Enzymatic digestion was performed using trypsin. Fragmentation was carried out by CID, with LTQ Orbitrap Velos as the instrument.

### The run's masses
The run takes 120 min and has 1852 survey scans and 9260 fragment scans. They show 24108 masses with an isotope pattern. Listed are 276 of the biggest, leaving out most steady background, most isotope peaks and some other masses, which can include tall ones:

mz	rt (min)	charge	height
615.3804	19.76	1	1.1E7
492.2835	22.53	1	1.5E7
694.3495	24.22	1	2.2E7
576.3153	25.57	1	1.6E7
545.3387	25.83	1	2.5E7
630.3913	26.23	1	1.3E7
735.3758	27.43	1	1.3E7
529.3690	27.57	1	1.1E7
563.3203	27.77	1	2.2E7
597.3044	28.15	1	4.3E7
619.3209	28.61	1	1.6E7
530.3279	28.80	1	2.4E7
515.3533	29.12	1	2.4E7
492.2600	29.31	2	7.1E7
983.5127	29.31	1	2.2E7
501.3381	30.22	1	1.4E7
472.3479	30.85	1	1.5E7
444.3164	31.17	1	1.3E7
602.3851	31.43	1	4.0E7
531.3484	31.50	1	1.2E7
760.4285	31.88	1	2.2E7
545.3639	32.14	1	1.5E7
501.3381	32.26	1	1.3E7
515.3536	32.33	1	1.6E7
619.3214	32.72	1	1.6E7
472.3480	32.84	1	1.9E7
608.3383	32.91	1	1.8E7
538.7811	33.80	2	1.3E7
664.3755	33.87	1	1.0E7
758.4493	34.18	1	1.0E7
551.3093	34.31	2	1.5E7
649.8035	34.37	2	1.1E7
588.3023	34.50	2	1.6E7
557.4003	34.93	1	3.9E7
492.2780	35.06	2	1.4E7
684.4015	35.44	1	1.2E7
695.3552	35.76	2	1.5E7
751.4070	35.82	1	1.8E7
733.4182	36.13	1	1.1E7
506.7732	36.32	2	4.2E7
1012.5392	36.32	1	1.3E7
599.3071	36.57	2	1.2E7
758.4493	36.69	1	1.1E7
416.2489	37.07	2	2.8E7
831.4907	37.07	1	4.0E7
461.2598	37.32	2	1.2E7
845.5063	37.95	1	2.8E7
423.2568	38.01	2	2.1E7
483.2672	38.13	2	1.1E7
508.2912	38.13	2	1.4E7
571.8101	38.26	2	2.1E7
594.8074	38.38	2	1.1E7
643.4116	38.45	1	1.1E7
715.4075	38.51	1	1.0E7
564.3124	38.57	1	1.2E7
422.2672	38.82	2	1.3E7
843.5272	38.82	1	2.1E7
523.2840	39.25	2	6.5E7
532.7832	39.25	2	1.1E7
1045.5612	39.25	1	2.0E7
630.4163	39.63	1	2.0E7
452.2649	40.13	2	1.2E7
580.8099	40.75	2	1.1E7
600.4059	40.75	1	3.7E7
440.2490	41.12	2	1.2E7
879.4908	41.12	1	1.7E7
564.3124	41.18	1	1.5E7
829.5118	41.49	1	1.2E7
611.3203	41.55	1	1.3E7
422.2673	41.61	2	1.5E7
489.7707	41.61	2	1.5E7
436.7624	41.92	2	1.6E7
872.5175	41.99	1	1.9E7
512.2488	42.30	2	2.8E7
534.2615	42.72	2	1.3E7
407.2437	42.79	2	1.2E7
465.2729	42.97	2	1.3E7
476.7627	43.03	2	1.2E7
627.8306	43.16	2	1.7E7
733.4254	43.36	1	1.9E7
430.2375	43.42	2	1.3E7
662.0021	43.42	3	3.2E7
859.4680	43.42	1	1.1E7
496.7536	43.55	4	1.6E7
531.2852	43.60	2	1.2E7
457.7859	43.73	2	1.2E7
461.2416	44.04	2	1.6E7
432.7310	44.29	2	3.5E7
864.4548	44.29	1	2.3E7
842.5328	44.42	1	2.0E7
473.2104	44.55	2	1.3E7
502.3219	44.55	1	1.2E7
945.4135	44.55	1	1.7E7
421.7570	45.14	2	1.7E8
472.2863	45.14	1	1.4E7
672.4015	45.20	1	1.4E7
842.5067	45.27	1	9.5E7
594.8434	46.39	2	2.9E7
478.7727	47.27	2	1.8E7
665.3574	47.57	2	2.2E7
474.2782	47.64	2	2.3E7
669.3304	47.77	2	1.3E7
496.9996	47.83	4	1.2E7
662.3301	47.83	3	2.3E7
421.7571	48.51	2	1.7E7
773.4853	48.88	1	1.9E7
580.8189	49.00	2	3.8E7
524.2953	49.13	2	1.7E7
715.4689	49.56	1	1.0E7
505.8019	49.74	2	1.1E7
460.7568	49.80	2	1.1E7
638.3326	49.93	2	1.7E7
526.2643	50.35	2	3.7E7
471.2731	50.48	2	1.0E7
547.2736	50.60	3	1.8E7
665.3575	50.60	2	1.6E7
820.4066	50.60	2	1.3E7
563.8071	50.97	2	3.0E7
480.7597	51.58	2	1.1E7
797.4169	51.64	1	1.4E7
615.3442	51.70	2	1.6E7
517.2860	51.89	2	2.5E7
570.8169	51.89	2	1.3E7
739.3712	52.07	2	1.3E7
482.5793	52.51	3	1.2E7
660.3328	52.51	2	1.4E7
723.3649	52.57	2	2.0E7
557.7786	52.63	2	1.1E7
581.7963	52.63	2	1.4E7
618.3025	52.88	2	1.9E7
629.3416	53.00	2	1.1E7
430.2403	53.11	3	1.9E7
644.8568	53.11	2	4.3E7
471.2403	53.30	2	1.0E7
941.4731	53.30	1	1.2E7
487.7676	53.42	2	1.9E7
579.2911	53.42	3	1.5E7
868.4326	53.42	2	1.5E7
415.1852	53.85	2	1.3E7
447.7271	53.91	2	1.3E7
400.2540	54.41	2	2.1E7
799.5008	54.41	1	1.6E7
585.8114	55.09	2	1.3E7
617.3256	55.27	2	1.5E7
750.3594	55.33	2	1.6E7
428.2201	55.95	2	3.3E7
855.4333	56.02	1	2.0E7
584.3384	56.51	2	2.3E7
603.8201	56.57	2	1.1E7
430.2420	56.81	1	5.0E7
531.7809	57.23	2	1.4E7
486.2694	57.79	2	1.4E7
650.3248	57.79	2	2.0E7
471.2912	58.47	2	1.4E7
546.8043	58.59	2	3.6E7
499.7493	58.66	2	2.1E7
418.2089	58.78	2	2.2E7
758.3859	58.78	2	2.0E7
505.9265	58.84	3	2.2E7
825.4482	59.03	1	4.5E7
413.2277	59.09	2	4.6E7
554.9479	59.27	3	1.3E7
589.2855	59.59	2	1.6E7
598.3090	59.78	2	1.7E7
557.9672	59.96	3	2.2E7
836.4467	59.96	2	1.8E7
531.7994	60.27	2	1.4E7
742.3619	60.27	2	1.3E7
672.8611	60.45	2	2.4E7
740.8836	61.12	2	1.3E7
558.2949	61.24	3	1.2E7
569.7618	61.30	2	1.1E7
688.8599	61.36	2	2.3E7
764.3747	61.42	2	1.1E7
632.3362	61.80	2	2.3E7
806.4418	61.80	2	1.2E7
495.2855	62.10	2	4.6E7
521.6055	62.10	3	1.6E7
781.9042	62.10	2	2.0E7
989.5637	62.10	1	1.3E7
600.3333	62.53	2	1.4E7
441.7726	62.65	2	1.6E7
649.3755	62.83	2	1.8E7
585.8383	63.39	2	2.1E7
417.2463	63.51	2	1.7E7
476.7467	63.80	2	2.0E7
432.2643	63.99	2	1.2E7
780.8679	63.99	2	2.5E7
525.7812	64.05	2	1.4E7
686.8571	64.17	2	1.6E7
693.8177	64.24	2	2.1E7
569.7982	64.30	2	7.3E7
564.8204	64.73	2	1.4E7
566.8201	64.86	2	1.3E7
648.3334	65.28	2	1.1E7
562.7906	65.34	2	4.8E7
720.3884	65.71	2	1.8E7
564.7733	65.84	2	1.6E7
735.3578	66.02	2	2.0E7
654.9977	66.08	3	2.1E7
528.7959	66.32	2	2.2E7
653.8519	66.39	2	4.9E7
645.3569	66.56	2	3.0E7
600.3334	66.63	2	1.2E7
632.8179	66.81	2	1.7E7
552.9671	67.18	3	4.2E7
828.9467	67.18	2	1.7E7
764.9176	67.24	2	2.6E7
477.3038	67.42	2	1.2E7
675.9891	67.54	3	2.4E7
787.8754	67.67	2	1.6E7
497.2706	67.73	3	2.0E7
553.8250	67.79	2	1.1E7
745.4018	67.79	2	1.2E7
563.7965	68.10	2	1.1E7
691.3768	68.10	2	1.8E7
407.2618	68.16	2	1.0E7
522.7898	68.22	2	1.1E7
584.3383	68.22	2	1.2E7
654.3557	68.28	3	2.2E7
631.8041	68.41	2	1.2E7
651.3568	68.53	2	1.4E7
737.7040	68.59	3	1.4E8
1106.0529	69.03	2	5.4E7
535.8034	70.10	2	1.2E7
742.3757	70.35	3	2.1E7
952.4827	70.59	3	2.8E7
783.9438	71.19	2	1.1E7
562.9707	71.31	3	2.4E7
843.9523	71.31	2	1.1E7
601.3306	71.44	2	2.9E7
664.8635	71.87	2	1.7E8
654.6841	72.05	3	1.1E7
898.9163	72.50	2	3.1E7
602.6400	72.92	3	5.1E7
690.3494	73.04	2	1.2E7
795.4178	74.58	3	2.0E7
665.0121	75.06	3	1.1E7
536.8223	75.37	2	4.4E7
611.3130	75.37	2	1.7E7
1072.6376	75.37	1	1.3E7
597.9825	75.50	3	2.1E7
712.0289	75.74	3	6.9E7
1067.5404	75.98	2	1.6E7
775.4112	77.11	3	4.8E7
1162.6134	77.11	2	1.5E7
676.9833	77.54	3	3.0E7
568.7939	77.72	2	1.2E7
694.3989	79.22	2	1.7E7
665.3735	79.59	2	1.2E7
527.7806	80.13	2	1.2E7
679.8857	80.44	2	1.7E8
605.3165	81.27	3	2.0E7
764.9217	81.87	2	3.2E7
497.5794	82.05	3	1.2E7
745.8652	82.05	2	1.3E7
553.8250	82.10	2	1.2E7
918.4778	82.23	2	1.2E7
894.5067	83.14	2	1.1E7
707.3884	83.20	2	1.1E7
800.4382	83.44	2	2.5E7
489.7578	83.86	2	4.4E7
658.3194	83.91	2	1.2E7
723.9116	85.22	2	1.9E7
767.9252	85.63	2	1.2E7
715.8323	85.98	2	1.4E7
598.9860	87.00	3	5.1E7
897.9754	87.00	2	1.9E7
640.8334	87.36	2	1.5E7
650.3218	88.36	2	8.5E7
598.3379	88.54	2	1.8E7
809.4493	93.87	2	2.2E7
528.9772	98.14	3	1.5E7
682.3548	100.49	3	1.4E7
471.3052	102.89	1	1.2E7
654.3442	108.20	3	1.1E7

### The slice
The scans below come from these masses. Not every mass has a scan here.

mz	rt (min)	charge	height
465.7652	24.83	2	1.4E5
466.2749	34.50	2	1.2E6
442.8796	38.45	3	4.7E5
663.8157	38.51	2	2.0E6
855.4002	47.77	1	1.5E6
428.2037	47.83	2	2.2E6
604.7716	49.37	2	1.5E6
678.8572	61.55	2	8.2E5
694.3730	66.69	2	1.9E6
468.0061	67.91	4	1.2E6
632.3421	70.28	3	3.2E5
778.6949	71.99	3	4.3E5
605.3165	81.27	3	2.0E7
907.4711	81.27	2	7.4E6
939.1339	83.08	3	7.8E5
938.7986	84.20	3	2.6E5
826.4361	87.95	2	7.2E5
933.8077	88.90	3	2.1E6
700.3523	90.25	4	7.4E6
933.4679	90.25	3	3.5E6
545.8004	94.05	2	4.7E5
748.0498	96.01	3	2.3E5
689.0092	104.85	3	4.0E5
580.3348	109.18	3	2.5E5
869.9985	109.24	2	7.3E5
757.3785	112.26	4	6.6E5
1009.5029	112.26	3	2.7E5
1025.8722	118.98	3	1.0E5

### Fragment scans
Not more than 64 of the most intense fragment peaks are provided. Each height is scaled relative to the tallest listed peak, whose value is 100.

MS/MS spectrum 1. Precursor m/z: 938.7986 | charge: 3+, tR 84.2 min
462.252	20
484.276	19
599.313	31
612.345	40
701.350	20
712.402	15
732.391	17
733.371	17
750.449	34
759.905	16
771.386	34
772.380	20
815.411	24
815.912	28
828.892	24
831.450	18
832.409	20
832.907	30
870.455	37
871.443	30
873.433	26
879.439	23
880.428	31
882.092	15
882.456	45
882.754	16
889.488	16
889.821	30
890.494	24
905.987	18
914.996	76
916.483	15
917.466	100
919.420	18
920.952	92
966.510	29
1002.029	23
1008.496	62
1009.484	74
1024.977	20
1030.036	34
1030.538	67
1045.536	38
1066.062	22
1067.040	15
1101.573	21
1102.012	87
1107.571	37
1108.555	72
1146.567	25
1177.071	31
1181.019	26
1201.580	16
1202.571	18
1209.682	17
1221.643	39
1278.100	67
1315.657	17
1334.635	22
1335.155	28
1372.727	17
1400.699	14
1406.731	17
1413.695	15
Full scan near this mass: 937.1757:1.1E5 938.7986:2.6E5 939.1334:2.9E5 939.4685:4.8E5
Interpreted peaks:
  462.252 y4
  599.313 y5
  712.402 y6
  1045.536 y9
  701.350 y13^2
  1102.012 y20^2
  1201.580 y22^2
  484.276 b5
  1413.695 b13
  771.386 b15^2
  828.892 b16^2
  1108.555 b21^2
  1177.071 b22^2
  1278.100 b24^2
  1334.635 b25^2
  917.466 precursor-CH4SO^3
Hits:
- AVLEAKPQ[Deamidated]ITMDDGADLVSM[Oxidation]LHSDLK - 0.75
- something unlisted - 0.25

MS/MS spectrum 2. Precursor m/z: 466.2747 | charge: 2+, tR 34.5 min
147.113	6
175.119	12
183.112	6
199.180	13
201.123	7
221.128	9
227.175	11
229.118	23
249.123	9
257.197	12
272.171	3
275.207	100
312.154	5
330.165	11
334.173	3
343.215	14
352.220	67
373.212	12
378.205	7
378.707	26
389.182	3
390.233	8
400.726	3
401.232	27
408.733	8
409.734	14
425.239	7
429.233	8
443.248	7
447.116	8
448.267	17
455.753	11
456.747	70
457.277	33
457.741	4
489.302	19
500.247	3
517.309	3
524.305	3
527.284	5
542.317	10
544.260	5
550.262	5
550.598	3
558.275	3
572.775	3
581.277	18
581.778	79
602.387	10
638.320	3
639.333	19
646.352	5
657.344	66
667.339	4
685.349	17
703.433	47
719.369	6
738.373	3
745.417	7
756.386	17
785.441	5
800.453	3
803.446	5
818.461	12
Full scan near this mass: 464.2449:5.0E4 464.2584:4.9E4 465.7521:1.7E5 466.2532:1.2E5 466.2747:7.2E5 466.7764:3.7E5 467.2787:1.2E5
Interpreted peaks:
  147.113 y1
  275.207 y2
  390.233 y3
  489.302 y4
  602.387 y5
  703.433 y6
  352.220 y6^2
  818.461 y7
  409.734 y7^2
  229.118 b2
  330.165 b3
  443.248 b4
  542.317 b5
  657.344 b6
  785.441 b7
  257.197 y2-H2O
  343.215 y6-H2O^2
  800.453 y7-H2O
  400.726 y7-H2O^2
  312.154 b3-H2O
  425.239 b4-H2O
  524.305 b5-H2O
  639.333 b6-H2O
  201.123 a2
  429.233 int DTLV
Hits:
- IDTLVDKK - 0.99

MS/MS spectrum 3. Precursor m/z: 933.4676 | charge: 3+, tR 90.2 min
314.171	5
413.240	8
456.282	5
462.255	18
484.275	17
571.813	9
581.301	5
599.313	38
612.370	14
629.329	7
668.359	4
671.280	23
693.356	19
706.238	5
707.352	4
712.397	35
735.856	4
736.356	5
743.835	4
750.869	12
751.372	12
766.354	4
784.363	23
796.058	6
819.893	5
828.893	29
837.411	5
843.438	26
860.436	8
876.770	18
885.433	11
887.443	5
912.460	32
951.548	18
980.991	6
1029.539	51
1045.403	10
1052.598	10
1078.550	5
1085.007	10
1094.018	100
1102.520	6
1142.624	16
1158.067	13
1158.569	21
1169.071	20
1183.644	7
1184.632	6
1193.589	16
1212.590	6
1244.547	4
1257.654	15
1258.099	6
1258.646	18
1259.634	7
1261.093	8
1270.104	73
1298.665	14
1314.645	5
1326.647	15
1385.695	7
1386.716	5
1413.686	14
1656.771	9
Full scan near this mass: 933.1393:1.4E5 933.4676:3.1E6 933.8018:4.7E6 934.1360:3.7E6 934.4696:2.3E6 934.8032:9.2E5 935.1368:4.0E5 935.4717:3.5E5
Interpreted peaks:
  462.255 y4
  599.313 y5
  712.397 y6
  843.438 y7
  1029.539 y9
  1142.624 y10
  571.813 y10^2
  1257.654 y11
  629.329 y11^2
  1385.695 y13
  693.356 y13^2
  750.869 y14^2
  1094.018 y20^2
  1158.067 y21^2
  1193.589 y22^2
  1258.099 y23^2
  1314.645 y24^2
  876.770 y24^3
  413.240 b4
  484.275 b5
  612.370 b6
  951.548 b9
  1052.598 b10
  1183.644 b11
  1298.665 b12
  1413.686 b13
  707.352 b13^2
  735.856 b14^2
  1656.771 b16
  828.893 b16^2
  885.433 b17^2
  1169.071 b22^2
  1212.590 b23^2
  1270.104 b24^2
  1326.647 b25^2
  581.301 y5-H2O
  912.460 y8-H2O
  1085.007 y20-H2O^2
  819.893 b16-H2O^2
  1261.093 b24-H2O^2
  456.282 a5
  314.171 int LEA
  736.356 b14^2 isotope
  751.372 y14^2 isotope
  1158.569 y21^2 isotope
  1258.646 y11 isotope
Hits:
- AVLEAKPQ[Deamidated]ITMDDGADLVSMLHSDLK - 0.95

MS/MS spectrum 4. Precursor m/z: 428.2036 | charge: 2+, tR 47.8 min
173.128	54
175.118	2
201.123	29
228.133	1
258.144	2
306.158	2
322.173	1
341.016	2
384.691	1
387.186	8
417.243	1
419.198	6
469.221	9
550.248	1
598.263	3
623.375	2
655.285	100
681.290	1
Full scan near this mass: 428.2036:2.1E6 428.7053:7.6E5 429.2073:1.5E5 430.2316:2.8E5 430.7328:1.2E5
Interpreted peaks:
  175.118 y1
  306.158 y2
  469.221 y3
  598.263 y4
  655.285 y5
  384.691 y6^2
  201.123 b2
  258.144 b3
  387.186 b4
  550.248 b5
  681.290 b6
  173.128 a2
  419.198 precursor-H2O^2
Hits:
- SLGEYMR - 0.99

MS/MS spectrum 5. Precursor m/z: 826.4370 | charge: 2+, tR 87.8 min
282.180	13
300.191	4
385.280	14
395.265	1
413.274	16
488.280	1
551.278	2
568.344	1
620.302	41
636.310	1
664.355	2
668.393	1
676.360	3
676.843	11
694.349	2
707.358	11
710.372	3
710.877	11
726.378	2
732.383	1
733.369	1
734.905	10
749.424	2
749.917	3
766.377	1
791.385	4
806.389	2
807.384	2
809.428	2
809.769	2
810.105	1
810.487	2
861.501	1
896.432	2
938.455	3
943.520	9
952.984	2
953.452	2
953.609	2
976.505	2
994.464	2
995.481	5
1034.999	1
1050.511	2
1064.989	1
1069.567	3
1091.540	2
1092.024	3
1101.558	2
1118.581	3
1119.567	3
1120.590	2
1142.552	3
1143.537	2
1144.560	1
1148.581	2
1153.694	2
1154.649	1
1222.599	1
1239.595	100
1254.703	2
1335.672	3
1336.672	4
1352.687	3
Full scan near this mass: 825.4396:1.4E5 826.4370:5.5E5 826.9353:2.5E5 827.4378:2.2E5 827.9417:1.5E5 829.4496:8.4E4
Interpreted peaks:
  488.280 y4
  676.360 y6
  791.385 y7
  938.455 y8
  995.481 y9
  1142.552 y10
  1239.595 y11
  620.302 y11^2
  1352.687 y12
  676.843 y12^2
  726.378 y13^2
  300.191 b3
  413.274 b4
  976.505 b9
  282.180 b3-H2O
  395.265 b4-H2O
  385.280 a4
Hits:
- ISVIPFGFDSTAIER - 0.99

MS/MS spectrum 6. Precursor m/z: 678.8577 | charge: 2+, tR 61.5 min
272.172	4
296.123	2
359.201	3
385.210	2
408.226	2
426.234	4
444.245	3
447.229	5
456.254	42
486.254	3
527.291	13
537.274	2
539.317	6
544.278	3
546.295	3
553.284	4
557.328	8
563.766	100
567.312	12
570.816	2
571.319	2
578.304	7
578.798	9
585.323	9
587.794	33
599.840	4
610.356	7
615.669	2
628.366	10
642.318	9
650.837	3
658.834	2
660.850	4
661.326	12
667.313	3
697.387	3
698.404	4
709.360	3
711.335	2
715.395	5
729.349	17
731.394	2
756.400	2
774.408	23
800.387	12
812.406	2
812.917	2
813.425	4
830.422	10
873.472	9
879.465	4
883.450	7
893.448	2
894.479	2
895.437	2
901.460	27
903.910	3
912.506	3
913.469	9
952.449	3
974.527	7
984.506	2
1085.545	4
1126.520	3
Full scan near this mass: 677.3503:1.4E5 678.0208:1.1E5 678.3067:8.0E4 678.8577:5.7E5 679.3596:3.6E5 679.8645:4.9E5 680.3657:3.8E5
Interpreted peaks:
  272.172 y2
  359.201 y3
  456.254 y4
  527.291 y5
  642.318 y6
  729.349 y7
  800.387 y8
  913.469 y9
  984.506 y10
  578.798 y12^2
  444.245 b5
  557.328 b6
  628.366 b7
  715.395 b8
  830.422 b9
  901.460 b10
  1085.545 b12
  711.335 y7-H2O
  426.234 b5-H2O
  539.317 b6-H2O
  610.356 b7-H2O
  697.387 b8-H2O
  812.406 b9-H2O
  883.450 b10-H2O
Hits:
- SLATALASDAPSPR - 0.99

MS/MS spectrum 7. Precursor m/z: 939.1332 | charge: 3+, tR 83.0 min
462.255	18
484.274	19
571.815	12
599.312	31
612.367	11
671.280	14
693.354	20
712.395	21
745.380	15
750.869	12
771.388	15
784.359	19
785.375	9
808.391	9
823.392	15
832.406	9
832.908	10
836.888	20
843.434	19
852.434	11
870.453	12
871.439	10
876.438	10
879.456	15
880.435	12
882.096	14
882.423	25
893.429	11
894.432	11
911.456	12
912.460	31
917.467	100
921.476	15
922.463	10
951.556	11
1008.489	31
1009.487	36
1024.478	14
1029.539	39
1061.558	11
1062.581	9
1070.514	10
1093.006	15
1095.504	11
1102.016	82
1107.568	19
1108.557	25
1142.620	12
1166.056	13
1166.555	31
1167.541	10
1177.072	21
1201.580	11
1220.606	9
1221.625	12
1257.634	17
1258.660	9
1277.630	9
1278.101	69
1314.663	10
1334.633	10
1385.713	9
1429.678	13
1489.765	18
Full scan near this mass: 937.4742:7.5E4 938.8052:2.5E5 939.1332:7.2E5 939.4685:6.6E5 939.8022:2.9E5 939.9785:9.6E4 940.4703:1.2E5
Interpreted peaks:
  462.255 y4
  599.312 y5
  712.395 y6
  843.434 y7
  1029.539 y9
  1142.620 y10
  571.815 y10^2
  1257.634 y11
  1385.713 y13
  693.354 y13^2
  750.869 y14^2
  808.391 y15^2
  1102.016 y20^2
  1166.056 y21^2
  1201.580 y22^2
  882.096 y24^3
  484.274 b5
  612.367 b6
  951.556 b9
  1314.663 b12
  1429.678 b13
  836.888 b16^2
  893.429 b17^2
  1108.557 b21^2
  1177.072 b22^2
  1220.606 b23^2
  1278.101 b24^2
  1334.633 b25^2
  912.460 y8-H2O
  1093.006 y20-H2O^2
  917.467 precursor-CH4SO^3
  882.423 y24^3 isotope
  1166.555 y21^2 isotope
Hits:
- AVLEAKPQ[Deamidated]ITM[Oxidation]DDGADLVSMLHSDLK via the M+1 peak - 0.90

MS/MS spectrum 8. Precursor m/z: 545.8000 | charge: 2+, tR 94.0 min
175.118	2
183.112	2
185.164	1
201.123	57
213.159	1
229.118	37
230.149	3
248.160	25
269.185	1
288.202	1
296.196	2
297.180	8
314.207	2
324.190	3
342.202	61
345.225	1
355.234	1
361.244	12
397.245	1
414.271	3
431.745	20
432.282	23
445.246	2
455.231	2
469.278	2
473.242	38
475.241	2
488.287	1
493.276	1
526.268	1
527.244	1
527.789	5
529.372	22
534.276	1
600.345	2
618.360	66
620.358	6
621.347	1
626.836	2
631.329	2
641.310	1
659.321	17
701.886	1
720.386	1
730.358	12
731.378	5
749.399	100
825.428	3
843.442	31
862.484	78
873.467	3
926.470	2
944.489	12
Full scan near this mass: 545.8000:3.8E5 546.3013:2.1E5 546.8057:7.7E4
Interpreted peaks:
  248.160 y2
  361.244 y3
  432.282 y4
  618.360 y5
  749.399 y6
  862.484 y7
  431.745 y7^2
  488.287 y8^2
  229.118 b2
  342.202 b3
  473.242 b4
  659.321 b5
  730.358 b6
  843.442 b7
  944.489 b8
  230.149 y2-H2O
  414.271 y4-H2O
  600.345 y5-H2O
  324.190 b3-H2O
  455.231 b4-H2O
  641.310 b5-H2O
  825.428 b7-H2O
  926.470 b8-H2O
  201.123 a2
  314.207 a3
  445.246 a4
  631.329 a5
Hits:
- N[Deamidated]LLMWALTK - 0.99

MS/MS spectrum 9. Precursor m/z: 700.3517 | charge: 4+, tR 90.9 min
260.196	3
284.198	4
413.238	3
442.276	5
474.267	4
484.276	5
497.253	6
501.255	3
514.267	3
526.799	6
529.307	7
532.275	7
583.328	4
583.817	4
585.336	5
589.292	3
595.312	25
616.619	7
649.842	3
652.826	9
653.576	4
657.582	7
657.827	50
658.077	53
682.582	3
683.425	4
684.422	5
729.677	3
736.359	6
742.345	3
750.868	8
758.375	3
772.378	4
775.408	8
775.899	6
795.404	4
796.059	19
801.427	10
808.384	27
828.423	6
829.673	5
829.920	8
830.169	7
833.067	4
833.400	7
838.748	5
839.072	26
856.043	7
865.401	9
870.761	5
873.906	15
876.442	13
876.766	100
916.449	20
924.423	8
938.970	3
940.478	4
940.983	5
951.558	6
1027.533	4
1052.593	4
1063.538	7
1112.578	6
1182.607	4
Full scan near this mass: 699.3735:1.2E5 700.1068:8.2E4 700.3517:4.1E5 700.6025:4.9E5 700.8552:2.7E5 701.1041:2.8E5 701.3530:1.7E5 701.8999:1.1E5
The same neutral mass as scan 3, at another charge. Shared peaks include that scan's b4, b5, b9, b10, y14^2 and y24^3.
Interpreted peaks:
  260.196 y2
  750.868 y14^2
  808.384 y15^2
  873.906 y16^2
  924.423 y17^2
  616.619 y17^3
  729.677 y20^3
  772.378 y21^3
  796.059 y22^3
  839.072 y23^3
  876.766 y24^3
  657.827 y24^4
  284.198 b3
  413.238 b4
  484.276 b5
  951.558 b9
  1052.593 b10
  526.799 b10^2
  649.842 b12^2
  742.345 y14-NH3^2
  865.401 y16-NH3^2
  583.817 b11-NH3^2
  658.077 y24^4 isotope
Hits:
- AVLEAKPQ[Deamidated]ITMDDGADLVSMLHSDLK - 0.85
- something unlisted - 0.15

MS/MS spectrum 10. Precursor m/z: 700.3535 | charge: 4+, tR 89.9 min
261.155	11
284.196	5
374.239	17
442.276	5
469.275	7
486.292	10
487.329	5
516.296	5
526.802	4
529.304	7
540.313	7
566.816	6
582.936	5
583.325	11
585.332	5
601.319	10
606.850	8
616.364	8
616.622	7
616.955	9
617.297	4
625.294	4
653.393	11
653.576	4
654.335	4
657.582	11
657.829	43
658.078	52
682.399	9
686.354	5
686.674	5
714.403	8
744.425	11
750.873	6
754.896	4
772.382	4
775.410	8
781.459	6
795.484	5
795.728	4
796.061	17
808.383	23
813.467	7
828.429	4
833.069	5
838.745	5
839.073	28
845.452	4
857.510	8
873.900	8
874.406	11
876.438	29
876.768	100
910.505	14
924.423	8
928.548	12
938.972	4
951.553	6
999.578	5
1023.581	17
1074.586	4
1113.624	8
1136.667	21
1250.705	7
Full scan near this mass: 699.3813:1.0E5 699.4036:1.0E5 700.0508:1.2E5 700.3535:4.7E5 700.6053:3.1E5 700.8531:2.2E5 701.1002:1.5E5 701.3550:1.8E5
Interpreted peaks:
  750.873 y14^2
  808.383 y15^2
  873.900 y16^2
  582.936 y16^3
  924.423 y17^2
  616.622 y17^3
  772.382 y21^3
  796.061 y22^3
  839.073 y23^3
  876.768 y24^3
  657.829 y24^4
  284.196 b3
  951.553 b9
  526.802 b10^2
  583.325 b11-H2O^2
  876.438 b17-H2O^2
  616.955 y17^3 isotope
  658.078 y24^4 isotope
  874.406 y16^2 isotope
Hits:
- AVLEAKPQ[Deamidated]ITMDDGADLVSMLHSDLK - 0.35
- something unlisted - 0.65

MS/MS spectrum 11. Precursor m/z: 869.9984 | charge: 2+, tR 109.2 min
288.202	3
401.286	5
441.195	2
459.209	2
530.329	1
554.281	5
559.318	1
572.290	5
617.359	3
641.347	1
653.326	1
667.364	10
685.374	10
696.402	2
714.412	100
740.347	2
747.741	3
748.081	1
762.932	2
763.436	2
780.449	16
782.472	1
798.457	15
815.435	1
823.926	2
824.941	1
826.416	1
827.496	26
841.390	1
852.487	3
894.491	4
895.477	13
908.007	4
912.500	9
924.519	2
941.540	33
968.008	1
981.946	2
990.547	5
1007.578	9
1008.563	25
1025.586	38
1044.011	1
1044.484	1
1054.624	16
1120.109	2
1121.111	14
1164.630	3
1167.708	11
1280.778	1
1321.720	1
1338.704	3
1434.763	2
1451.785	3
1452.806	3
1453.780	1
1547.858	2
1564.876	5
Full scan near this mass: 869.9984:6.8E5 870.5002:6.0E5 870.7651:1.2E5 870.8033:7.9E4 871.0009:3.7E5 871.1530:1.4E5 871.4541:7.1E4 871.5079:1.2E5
Interpreted peaks:
  288.202 y2
  401.286 y3
  530.329 y4
  617.359 y5
  714.412 y6
  827.496 y7
  941.540 y8
  1054.624 y9
  1167.708 y10
  1280.778 y11
  762.932 y13^2
  459.209 b4
  572.290 b5
  685.374 b6
  798.457 b7
  912.500 b8
  1025.586 b9
  1338.704 b12
  1451.785 b13
  1564.876 b14
  696.402 y6-H2O
  924.519 y8-NH3
  441.195 b4-H2O
  554.281 b5-H2O
  667.364 b6-H2O
  780.449 b7-H2O
  894.491 b8-H2O
  895.477 b8-NH3
  1007.578 b9-H2O
  1008.563 b9-NH3
  1434.763 b13-NH3
  1547.858 b14-NH3
  763.436 y13^2 isotope
Hits:
- TIDEILLNLPSEIIR - 0.99

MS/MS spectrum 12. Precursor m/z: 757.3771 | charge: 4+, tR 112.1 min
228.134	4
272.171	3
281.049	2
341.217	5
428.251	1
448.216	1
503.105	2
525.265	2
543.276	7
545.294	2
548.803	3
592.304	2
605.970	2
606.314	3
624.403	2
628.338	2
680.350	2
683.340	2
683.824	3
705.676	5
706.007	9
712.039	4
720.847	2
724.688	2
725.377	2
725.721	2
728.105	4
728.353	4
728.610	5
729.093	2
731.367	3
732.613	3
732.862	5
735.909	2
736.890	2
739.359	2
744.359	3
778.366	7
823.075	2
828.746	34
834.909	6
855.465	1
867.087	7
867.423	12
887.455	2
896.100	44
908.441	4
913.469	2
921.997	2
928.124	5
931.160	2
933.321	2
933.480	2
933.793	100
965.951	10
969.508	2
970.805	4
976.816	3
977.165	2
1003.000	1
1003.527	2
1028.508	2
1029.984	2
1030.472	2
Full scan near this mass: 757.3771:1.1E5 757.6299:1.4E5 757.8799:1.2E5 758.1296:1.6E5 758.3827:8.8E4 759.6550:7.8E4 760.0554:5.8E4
Interpreted peaks:
  969.508 y8
  592.304 y10^2
  720.847 y12^2
  778.366 y13^2
  834.909 y14^2
  908.441 y15^2
  605.970 y15^3
  965.951 y16^2
  1029.984 y17^2
  724.688 y18^3
  828.746 y21^3
  867.087 y22^3
  896.100 y23^3
  933.793 y24^3
  732.613 y25^4
  228.134 b2
  341.217 b3
  428.251 b4
  543.276 b5
  548.803 b10^2
  606.314 b11^2
  525.265 b5-H2O
  732.862 y25^4 isotope
  867.423 y22^3 isotope
Hits:
- VQISDPSKIQDFLDQEVDTFKEMVSK - 0.99

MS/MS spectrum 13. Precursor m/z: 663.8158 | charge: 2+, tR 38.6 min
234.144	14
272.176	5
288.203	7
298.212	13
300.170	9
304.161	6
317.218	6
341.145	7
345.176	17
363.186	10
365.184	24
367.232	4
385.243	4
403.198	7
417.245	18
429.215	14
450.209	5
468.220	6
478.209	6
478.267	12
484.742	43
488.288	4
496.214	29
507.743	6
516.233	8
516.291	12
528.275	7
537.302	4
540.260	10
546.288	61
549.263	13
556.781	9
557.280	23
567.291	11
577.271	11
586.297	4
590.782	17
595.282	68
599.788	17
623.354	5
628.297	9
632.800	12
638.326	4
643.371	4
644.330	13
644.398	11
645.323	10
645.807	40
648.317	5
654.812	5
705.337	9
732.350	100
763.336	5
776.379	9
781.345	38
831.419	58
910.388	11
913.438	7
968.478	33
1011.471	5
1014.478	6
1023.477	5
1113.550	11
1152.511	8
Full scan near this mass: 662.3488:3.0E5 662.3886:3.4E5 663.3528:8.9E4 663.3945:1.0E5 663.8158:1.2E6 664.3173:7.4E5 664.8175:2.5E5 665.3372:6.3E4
Interpreted peaks:
  304.161 y2
  417.245 y3
  546.288 y4
  732.350 y6
  831.419 y7
  968.478 y8
  484.742 y8^2
  549.263 y9^2
  599.788 y10^2
  628.297 y11^2
  496.214 b5
  595.282 b6
  781.345 b8
  910.388 b9
  1023.477 b10
  1152.511 b11
  528.275 y4-H2O
  540.260 y9-H2O^2
  590.782 y10-H2O^2
  341.145 b4-H2O
  577.271 b6-H2O
  763.336 b8-H2O
  468.220 a5
  567.291 a6
  654.812 precursor-H2O^2
Hits:
- AGTEHVADEIER - 0.99

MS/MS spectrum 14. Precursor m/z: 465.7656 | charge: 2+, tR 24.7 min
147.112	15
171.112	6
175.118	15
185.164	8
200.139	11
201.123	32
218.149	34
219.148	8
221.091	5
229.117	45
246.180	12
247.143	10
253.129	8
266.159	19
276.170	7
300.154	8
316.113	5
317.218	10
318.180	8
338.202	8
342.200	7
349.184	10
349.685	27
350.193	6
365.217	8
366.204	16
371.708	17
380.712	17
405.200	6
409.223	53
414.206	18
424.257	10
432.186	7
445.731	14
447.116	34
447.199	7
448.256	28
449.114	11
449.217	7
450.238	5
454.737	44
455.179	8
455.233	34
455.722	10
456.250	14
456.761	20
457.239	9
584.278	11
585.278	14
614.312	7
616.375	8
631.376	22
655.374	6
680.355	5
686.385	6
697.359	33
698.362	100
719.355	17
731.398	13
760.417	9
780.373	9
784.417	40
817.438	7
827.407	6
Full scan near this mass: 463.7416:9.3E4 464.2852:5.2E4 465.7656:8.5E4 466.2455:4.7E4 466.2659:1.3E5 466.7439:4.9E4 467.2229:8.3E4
Interpreted peaks:
  147.112 y1
  246.180 y2
  317.218 y3
  631.376 y6
  760.417 y7
  380.712 y7^2
  817.438 y8
  409.223 y8^2
  171.112 b2
  300.154 b3
  614.312 b6
  784.417 b8
  371.708 y7-H2O^2
  456.761 precursor-H2O^2
Hits:
- IGQ[Deamidated]GKEAVK - 0.60
- LGQ[Deamidated]GKEAVK - 0.40
Mass alone cannot separate the I and L versions.

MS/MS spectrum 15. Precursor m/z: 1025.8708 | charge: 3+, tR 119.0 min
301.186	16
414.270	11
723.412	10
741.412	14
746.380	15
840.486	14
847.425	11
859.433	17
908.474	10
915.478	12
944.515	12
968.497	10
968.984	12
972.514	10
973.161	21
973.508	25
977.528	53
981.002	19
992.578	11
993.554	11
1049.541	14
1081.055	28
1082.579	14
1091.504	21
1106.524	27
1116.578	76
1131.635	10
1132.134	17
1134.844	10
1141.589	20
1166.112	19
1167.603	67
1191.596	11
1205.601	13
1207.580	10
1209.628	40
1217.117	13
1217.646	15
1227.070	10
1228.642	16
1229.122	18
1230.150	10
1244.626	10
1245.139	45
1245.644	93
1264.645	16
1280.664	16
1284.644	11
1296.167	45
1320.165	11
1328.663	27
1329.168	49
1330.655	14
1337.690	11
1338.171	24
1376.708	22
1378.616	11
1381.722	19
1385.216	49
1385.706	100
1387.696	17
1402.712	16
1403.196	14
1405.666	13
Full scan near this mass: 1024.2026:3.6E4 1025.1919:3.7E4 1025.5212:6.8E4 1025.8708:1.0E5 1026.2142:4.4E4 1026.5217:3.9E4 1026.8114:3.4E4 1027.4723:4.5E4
Interpreted peaks:
  840.486 y7
  915.478 y16^2
  981.002 y17^2
  1081.055 y19^2
  1116.578 y20^2
  1166.112 y21^2
  1209.628 y22^2
  1245.139 y23^2
  1280.664 y24^2
  1337.690 y25^2
  972.514 y27^3
  1244.626 b13
  1328.663 y25-H2O^2
  1329.168 y25-NH3^2
  1245.644 y23^2 isotope
Hits:
- SALQNAASVASLMLTTEVM[Oxidation]IADIPEKEPK via the M+2 peak - 0.85
- something unlisted - 0.15

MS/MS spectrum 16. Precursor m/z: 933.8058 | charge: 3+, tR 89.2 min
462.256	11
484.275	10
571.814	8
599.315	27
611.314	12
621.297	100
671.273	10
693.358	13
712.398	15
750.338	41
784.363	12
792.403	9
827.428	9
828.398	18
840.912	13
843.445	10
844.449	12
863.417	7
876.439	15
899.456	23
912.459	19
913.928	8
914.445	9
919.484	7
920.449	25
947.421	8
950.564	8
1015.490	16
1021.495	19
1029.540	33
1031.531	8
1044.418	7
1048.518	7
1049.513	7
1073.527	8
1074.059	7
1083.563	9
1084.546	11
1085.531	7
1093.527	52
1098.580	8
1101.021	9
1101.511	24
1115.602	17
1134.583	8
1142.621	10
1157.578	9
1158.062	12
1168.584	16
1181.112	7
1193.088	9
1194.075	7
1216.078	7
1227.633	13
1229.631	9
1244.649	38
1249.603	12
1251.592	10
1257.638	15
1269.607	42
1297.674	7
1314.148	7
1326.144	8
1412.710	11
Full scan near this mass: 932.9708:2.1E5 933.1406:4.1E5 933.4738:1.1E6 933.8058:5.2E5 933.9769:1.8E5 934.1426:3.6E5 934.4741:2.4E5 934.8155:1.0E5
Interpreted peaks:
  462.256 y4
  599.315 y5
  712.398 y6
  843.445 y7
  1029.540 y9
  1142.621 y10
  571.814 y10^2
  1257.638 y11
  693.358 y13^2
  1093.527 y20^2
  1157.578 y21^2
  1193.088 y22^2
  1314.148 y24^2
  484.275 b5
  950.564 b9
  1297.674 b12
  1412.710 b13
  828.398 b16^2
  1168.584 b22^2
  1269.607 b24^2
  1326.144 b25^2
  912.459 y8-H2O
  876.439 b17-NH3^2
  844.449 y7 isotope
Hits:
- AVLEAKPQITMDDGADLVSMLHSDLK via the M+2 peak - 0.99

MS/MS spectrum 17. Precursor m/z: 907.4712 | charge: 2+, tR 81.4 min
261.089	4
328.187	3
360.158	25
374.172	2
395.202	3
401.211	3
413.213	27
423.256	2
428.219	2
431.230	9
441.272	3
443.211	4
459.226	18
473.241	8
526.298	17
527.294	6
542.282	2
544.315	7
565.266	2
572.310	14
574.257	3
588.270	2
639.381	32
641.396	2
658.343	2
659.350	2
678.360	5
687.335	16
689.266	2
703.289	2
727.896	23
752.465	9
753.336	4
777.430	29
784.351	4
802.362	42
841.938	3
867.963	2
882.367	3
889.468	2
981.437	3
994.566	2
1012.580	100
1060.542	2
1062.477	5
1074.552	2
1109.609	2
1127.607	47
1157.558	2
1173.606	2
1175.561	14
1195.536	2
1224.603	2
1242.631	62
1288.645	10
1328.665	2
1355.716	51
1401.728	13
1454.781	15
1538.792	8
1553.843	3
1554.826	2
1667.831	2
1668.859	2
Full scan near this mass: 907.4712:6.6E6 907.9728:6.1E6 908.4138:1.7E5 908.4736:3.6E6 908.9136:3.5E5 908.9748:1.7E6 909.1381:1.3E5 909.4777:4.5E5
Interpreted peaks:
  413.213 y3
  526.298 y4
  639.381 y5
  752.465 y6
  1012.580 y8
  1127.607 y9
  1242.631 y10
  1355.716 y11
  678.360 y11^2
  1454.781 y12
  727.896 y12^2
  1553.843 y13
  777.430 y13^2
  261.089 b2
  360.158 b3
  459.226 b4
  572.310 b5
  687.335 b6
  802.362 b7
  1062.477 b9
  1175.561 b10
  1288.645 b11
  1401.728 b12
  1538.792 b13
  1667.831 b14
  395.202 y3-H2O
  994.566 y8-H2O
  784.351 b7-H2O
  1157.558 b10-H2O
  431.230 a4
  544.315 a5
  328.187 int EVV
  441.272 int EVVL
  443.211 int VLDN[Deamidated]
Hits:
- MEVVLDN[Deamidated]PYILIHEK - 0.99

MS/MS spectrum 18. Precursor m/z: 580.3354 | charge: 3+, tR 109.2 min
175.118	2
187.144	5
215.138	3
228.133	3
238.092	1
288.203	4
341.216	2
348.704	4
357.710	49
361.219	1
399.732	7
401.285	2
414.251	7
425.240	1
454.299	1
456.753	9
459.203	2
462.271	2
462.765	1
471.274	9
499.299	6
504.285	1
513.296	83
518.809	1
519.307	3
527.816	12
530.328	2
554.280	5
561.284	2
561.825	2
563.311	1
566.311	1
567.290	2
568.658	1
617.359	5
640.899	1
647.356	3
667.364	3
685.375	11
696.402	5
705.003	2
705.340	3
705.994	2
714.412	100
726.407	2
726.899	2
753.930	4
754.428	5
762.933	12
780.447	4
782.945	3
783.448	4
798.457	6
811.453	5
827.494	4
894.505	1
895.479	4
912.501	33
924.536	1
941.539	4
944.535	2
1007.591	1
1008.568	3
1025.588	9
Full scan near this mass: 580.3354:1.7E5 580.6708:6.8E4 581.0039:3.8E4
The same neutral mass as scan 11, in a different charge state and at about the same time. The peaks in common include scan 11's y2, y3, y4, y5, y6, y7, y8 and y13^2.
Interpreted peaks:
  175.118 y1
  288.203 y2
  401.285 y3
  530.328 y4
  617.359 y5
  714.412 y6
  357.710 y6^2
  827.494 y7
  414.251 y7^2
  941.539 y8
  471.274 y8^2
  527.816 y9^2
  640.899 y11^2
  762.933 y13^2
  215.138 b2
  459.203 b4
  685.375 b6
  798.457 b7
  912.501 b8
  1025.588 b9
  513.296 y4-NH3
  696.402 y6-H2O
  348.704 y6-H2O^2
  462.271 y8-H2O^2
  462.765 y8-NH3^2
  518.809 y9-H2O^2
  519.307 y9-NH3^2
  753.930 y13-H2O^2
  554.280 b5-H2O
  667.364 b6-H2O
  780.447 b7-H2O
  895.479 b8-NH3
  187.144 a2
  228.133 int LN
  341.216 int LLN
  454.299 int ILLN
  754.428 y13-H2O^2 isotope
Hits:
- TIDEILLNLPSEIIR - 0.99

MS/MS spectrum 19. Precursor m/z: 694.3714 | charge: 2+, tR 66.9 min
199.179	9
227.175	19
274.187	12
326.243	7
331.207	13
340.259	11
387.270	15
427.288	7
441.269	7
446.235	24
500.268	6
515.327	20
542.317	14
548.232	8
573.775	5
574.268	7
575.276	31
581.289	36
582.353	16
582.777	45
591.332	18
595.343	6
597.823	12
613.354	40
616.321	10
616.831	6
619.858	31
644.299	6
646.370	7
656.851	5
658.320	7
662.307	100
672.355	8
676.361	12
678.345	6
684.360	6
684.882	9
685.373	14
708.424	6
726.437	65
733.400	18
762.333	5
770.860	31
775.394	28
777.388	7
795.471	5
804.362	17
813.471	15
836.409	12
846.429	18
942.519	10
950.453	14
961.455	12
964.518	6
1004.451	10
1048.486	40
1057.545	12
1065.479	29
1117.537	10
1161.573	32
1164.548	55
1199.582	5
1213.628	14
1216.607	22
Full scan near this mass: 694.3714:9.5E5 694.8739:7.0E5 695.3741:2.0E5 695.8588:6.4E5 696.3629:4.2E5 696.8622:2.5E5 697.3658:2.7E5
Interpreted peaks:
  274.187 y2
  331.207 y3
  446.235 y4
  575.276 y5
  662.307 y6
  775.394 y7
  846.429 y8
  961.455 y9
  1048.486 y10
  1161.573 y11
  581.289 y11^2
  227.175 b2
  340.259 b3
  427.288 b4
  542.317 b5
  613.354 b6
  726.437 b7
  813.471 b8
  942.519 b9
  1057.545 b10
  1213.628 b12
  644.299 y6-H2O
  595.343 b6-H2O
  708.424 b7-H2O
  199.179 a2
  685.373 precursor-H2O^2
Hits:
- ILISDAISEDGVR - 0.99

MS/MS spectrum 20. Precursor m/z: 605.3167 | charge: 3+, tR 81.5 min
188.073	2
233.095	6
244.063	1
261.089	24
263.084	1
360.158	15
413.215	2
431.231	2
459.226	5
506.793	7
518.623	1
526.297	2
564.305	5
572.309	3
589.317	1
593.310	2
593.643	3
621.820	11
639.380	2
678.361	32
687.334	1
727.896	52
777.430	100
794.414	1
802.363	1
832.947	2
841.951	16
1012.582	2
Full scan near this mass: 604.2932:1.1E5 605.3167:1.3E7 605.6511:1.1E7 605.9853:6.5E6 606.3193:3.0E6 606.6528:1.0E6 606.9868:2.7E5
The same neutral mass as scan 17, at another charge and at about the same time. Shared peaks include that scan's b7, y3, y4, y5, y8, y11^2, y12^2 and y13^2.
Interpreted peaks:
  413.215 y3
  526.297 y4
  639.380 y5
  1012.582 y8
  506.793 y8^2
  564.305 y9^2
  621.820 y10^2
  678.361 y11^2
  727.896 y12^2
  777.430 y13^2
  518.623 y13^3
  841.951 y14^2
  261.089 b2
  360.158 b3
  459.226 b4
  572.309 b5
  687.334 b6
  802.363 b7
  832.947 y14-H2O^2
  233.095 a2
  431.231 a4
Hits:
- MEVVLDN[Deamidated]PYILIHEK - 0.99

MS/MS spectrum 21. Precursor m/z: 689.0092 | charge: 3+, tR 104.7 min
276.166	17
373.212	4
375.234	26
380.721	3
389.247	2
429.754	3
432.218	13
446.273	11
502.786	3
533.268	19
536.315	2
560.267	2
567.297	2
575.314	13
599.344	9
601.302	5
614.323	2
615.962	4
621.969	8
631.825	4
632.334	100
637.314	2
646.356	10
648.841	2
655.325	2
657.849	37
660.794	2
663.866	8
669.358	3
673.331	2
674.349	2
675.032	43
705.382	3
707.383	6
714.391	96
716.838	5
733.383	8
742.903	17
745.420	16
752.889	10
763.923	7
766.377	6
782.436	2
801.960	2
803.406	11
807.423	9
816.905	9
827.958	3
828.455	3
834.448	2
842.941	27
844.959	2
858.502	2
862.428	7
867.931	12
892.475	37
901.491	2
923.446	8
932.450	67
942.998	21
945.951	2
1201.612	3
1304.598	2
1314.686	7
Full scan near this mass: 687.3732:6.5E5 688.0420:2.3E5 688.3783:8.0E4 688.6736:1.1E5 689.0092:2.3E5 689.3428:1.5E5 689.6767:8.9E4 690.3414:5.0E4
Interpreted peaks:
  432.218 y4
  533.268 y5
  632.334 y6
  380.721 y7^2
  502.786 y9^2
  567.297 y10^2
  631.825 y11^2
  752.889 y13^2
  803.406 y14^2
  867.931 y15^2
  932.450 y16^2
  621.969 y16^3
  560.267 b5
  673.331 b6
  1304.598 b11
  716.838 b12^2
  766.377 b13^2
  816.905 b14^2
  614.323 y6-H2O
  923.446 y16-H2O^2
  655.325 b6-H2O
Hits:
- SIEETLEEEIMKVTGEAR via the M+1 peak - 0.99

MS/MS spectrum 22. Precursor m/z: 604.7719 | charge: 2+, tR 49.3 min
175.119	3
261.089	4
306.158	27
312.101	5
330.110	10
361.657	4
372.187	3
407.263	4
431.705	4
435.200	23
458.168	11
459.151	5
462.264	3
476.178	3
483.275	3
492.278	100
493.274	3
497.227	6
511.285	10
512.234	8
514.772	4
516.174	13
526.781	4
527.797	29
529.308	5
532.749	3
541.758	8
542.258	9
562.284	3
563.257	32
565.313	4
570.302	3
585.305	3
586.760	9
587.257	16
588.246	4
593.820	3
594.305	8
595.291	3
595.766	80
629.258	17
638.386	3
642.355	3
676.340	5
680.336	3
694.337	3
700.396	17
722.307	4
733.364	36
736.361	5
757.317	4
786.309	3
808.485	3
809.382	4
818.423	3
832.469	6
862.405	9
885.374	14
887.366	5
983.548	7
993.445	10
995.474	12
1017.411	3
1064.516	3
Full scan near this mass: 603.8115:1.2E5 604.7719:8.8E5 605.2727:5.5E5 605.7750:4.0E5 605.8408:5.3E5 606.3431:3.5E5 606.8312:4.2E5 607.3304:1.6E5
Interpreted peaks:
  175.119 y1
  306.158 y2
  435.200 y3
  563.257 y4
  676.340 y5
  733.364 y6
  862.405 y7
  431.705 y7^2
  993.445 y8
  497.227 y8^2
  476.178 b4
  330.110 b3-NH3
  458.168 b4-H2O
  459.151 b4-NH3
  516.174 b5-NH3
  629.258 b6-NH3
  757.317 b7-NH3
  885.374 b8-H2O
  595.766 precursor-H2O^2
  261.089 int ME
Hits:
- QSMEGLQEMR - 0.99

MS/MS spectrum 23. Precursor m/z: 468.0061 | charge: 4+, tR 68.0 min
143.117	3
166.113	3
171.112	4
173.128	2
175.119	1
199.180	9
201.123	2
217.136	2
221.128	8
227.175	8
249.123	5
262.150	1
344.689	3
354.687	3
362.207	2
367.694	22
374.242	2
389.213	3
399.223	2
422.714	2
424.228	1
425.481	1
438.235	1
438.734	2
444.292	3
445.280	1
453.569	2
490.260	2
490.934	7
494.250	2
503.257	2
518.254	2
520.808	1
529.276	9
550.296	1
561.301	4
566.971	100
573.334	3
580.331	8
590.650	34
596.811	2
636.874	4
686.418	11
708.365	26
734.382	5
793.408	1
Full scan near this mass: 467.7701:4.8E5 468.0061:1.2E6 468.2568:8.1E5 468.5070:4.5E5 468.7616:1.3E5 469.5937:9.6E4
Interpreted peaks:
  175.119 y1
  166.113 y2^2
  344.689 y5^2
  424.228 y10^3
  490.934 y12^3
  793.408 y13^2
  529.276 y13^3
  566.971 y14^3
  425.481 y14^4
  590.650 y15^3
  171.112 b2
  399.223 b4
  143.117 a2
  173.128 int SL-CO
  201.123 int SL
Hits:
- VAIDSLPKELDEIDRR - 0.80
- something unlisted - 0.20

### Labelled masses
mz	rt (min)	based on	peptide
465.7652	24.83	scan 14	IGQ[Deamidated]GKEAVK (I or L uncertain)
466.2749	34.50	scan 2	IDTLVDKK
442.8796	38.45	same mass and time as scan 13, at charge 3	AGTEHVADEIER
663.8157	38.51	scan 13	AGTEHVADEIER
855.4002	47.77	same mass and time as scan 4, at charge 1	SLGEYMR
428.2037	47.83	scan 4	SLGEYMR
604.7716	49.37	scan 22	QSMEGLQEMR
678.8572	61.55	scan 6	SLATALASDAPSPR
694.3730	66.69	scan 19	ILISDAISEDGVR
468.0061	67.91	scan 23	VAIDSLPKELDEIDRR (uncertain)
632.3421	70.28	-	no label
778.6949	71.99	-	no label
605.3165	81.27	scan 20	MEVVLDN[Deamidated]PYILIHEK
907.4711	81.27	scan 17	MEVVLDN[Deamidated]PYILIHEK
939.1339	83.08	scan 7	AVLEAKPQ[Deamidated]ITM[Oxidation]DDGADLVSMLHSDLK via the M+1 peak
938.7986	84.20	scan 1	AVLEAKPQ[Deamidated]ITMDDGADLVSM[Oxidation]LHSDLK (uncertain)
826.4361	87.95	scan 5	ISVIPFGFDSTAIER
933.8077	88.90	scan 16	AVLEAKPQITMDDGADLVSMLHSDLK via the M+2 peak
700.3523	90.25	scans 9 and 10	AVLEAKPQ[Deamidated]ITMDDGADLVSMLHSDLK
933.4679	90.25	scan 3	AVLEAKPQ[Deamidated]ITMDDGADLVSMLHSDLK
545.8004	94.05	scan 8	N[Deamidated]LLMWALTK
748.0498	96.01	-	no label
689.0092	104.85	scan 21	SIEETLEEEIMKVTGEAR via the M+1 peak
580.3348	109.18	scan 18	TIDEILLNLPSEIIR
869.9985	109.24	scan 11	TIDEILLNLPSEIIR
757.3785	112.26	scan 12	VQISDPSKIQDFLDQEVDTFKEMVSK
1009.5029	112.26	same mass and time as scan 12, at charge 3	VQISDPSKIQDFLDQEVDTFKEMVSK
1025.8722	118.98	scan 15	SALQNAASVASLMLTTEVM[Oxidation]IADIPEKEPK via the M+2 peak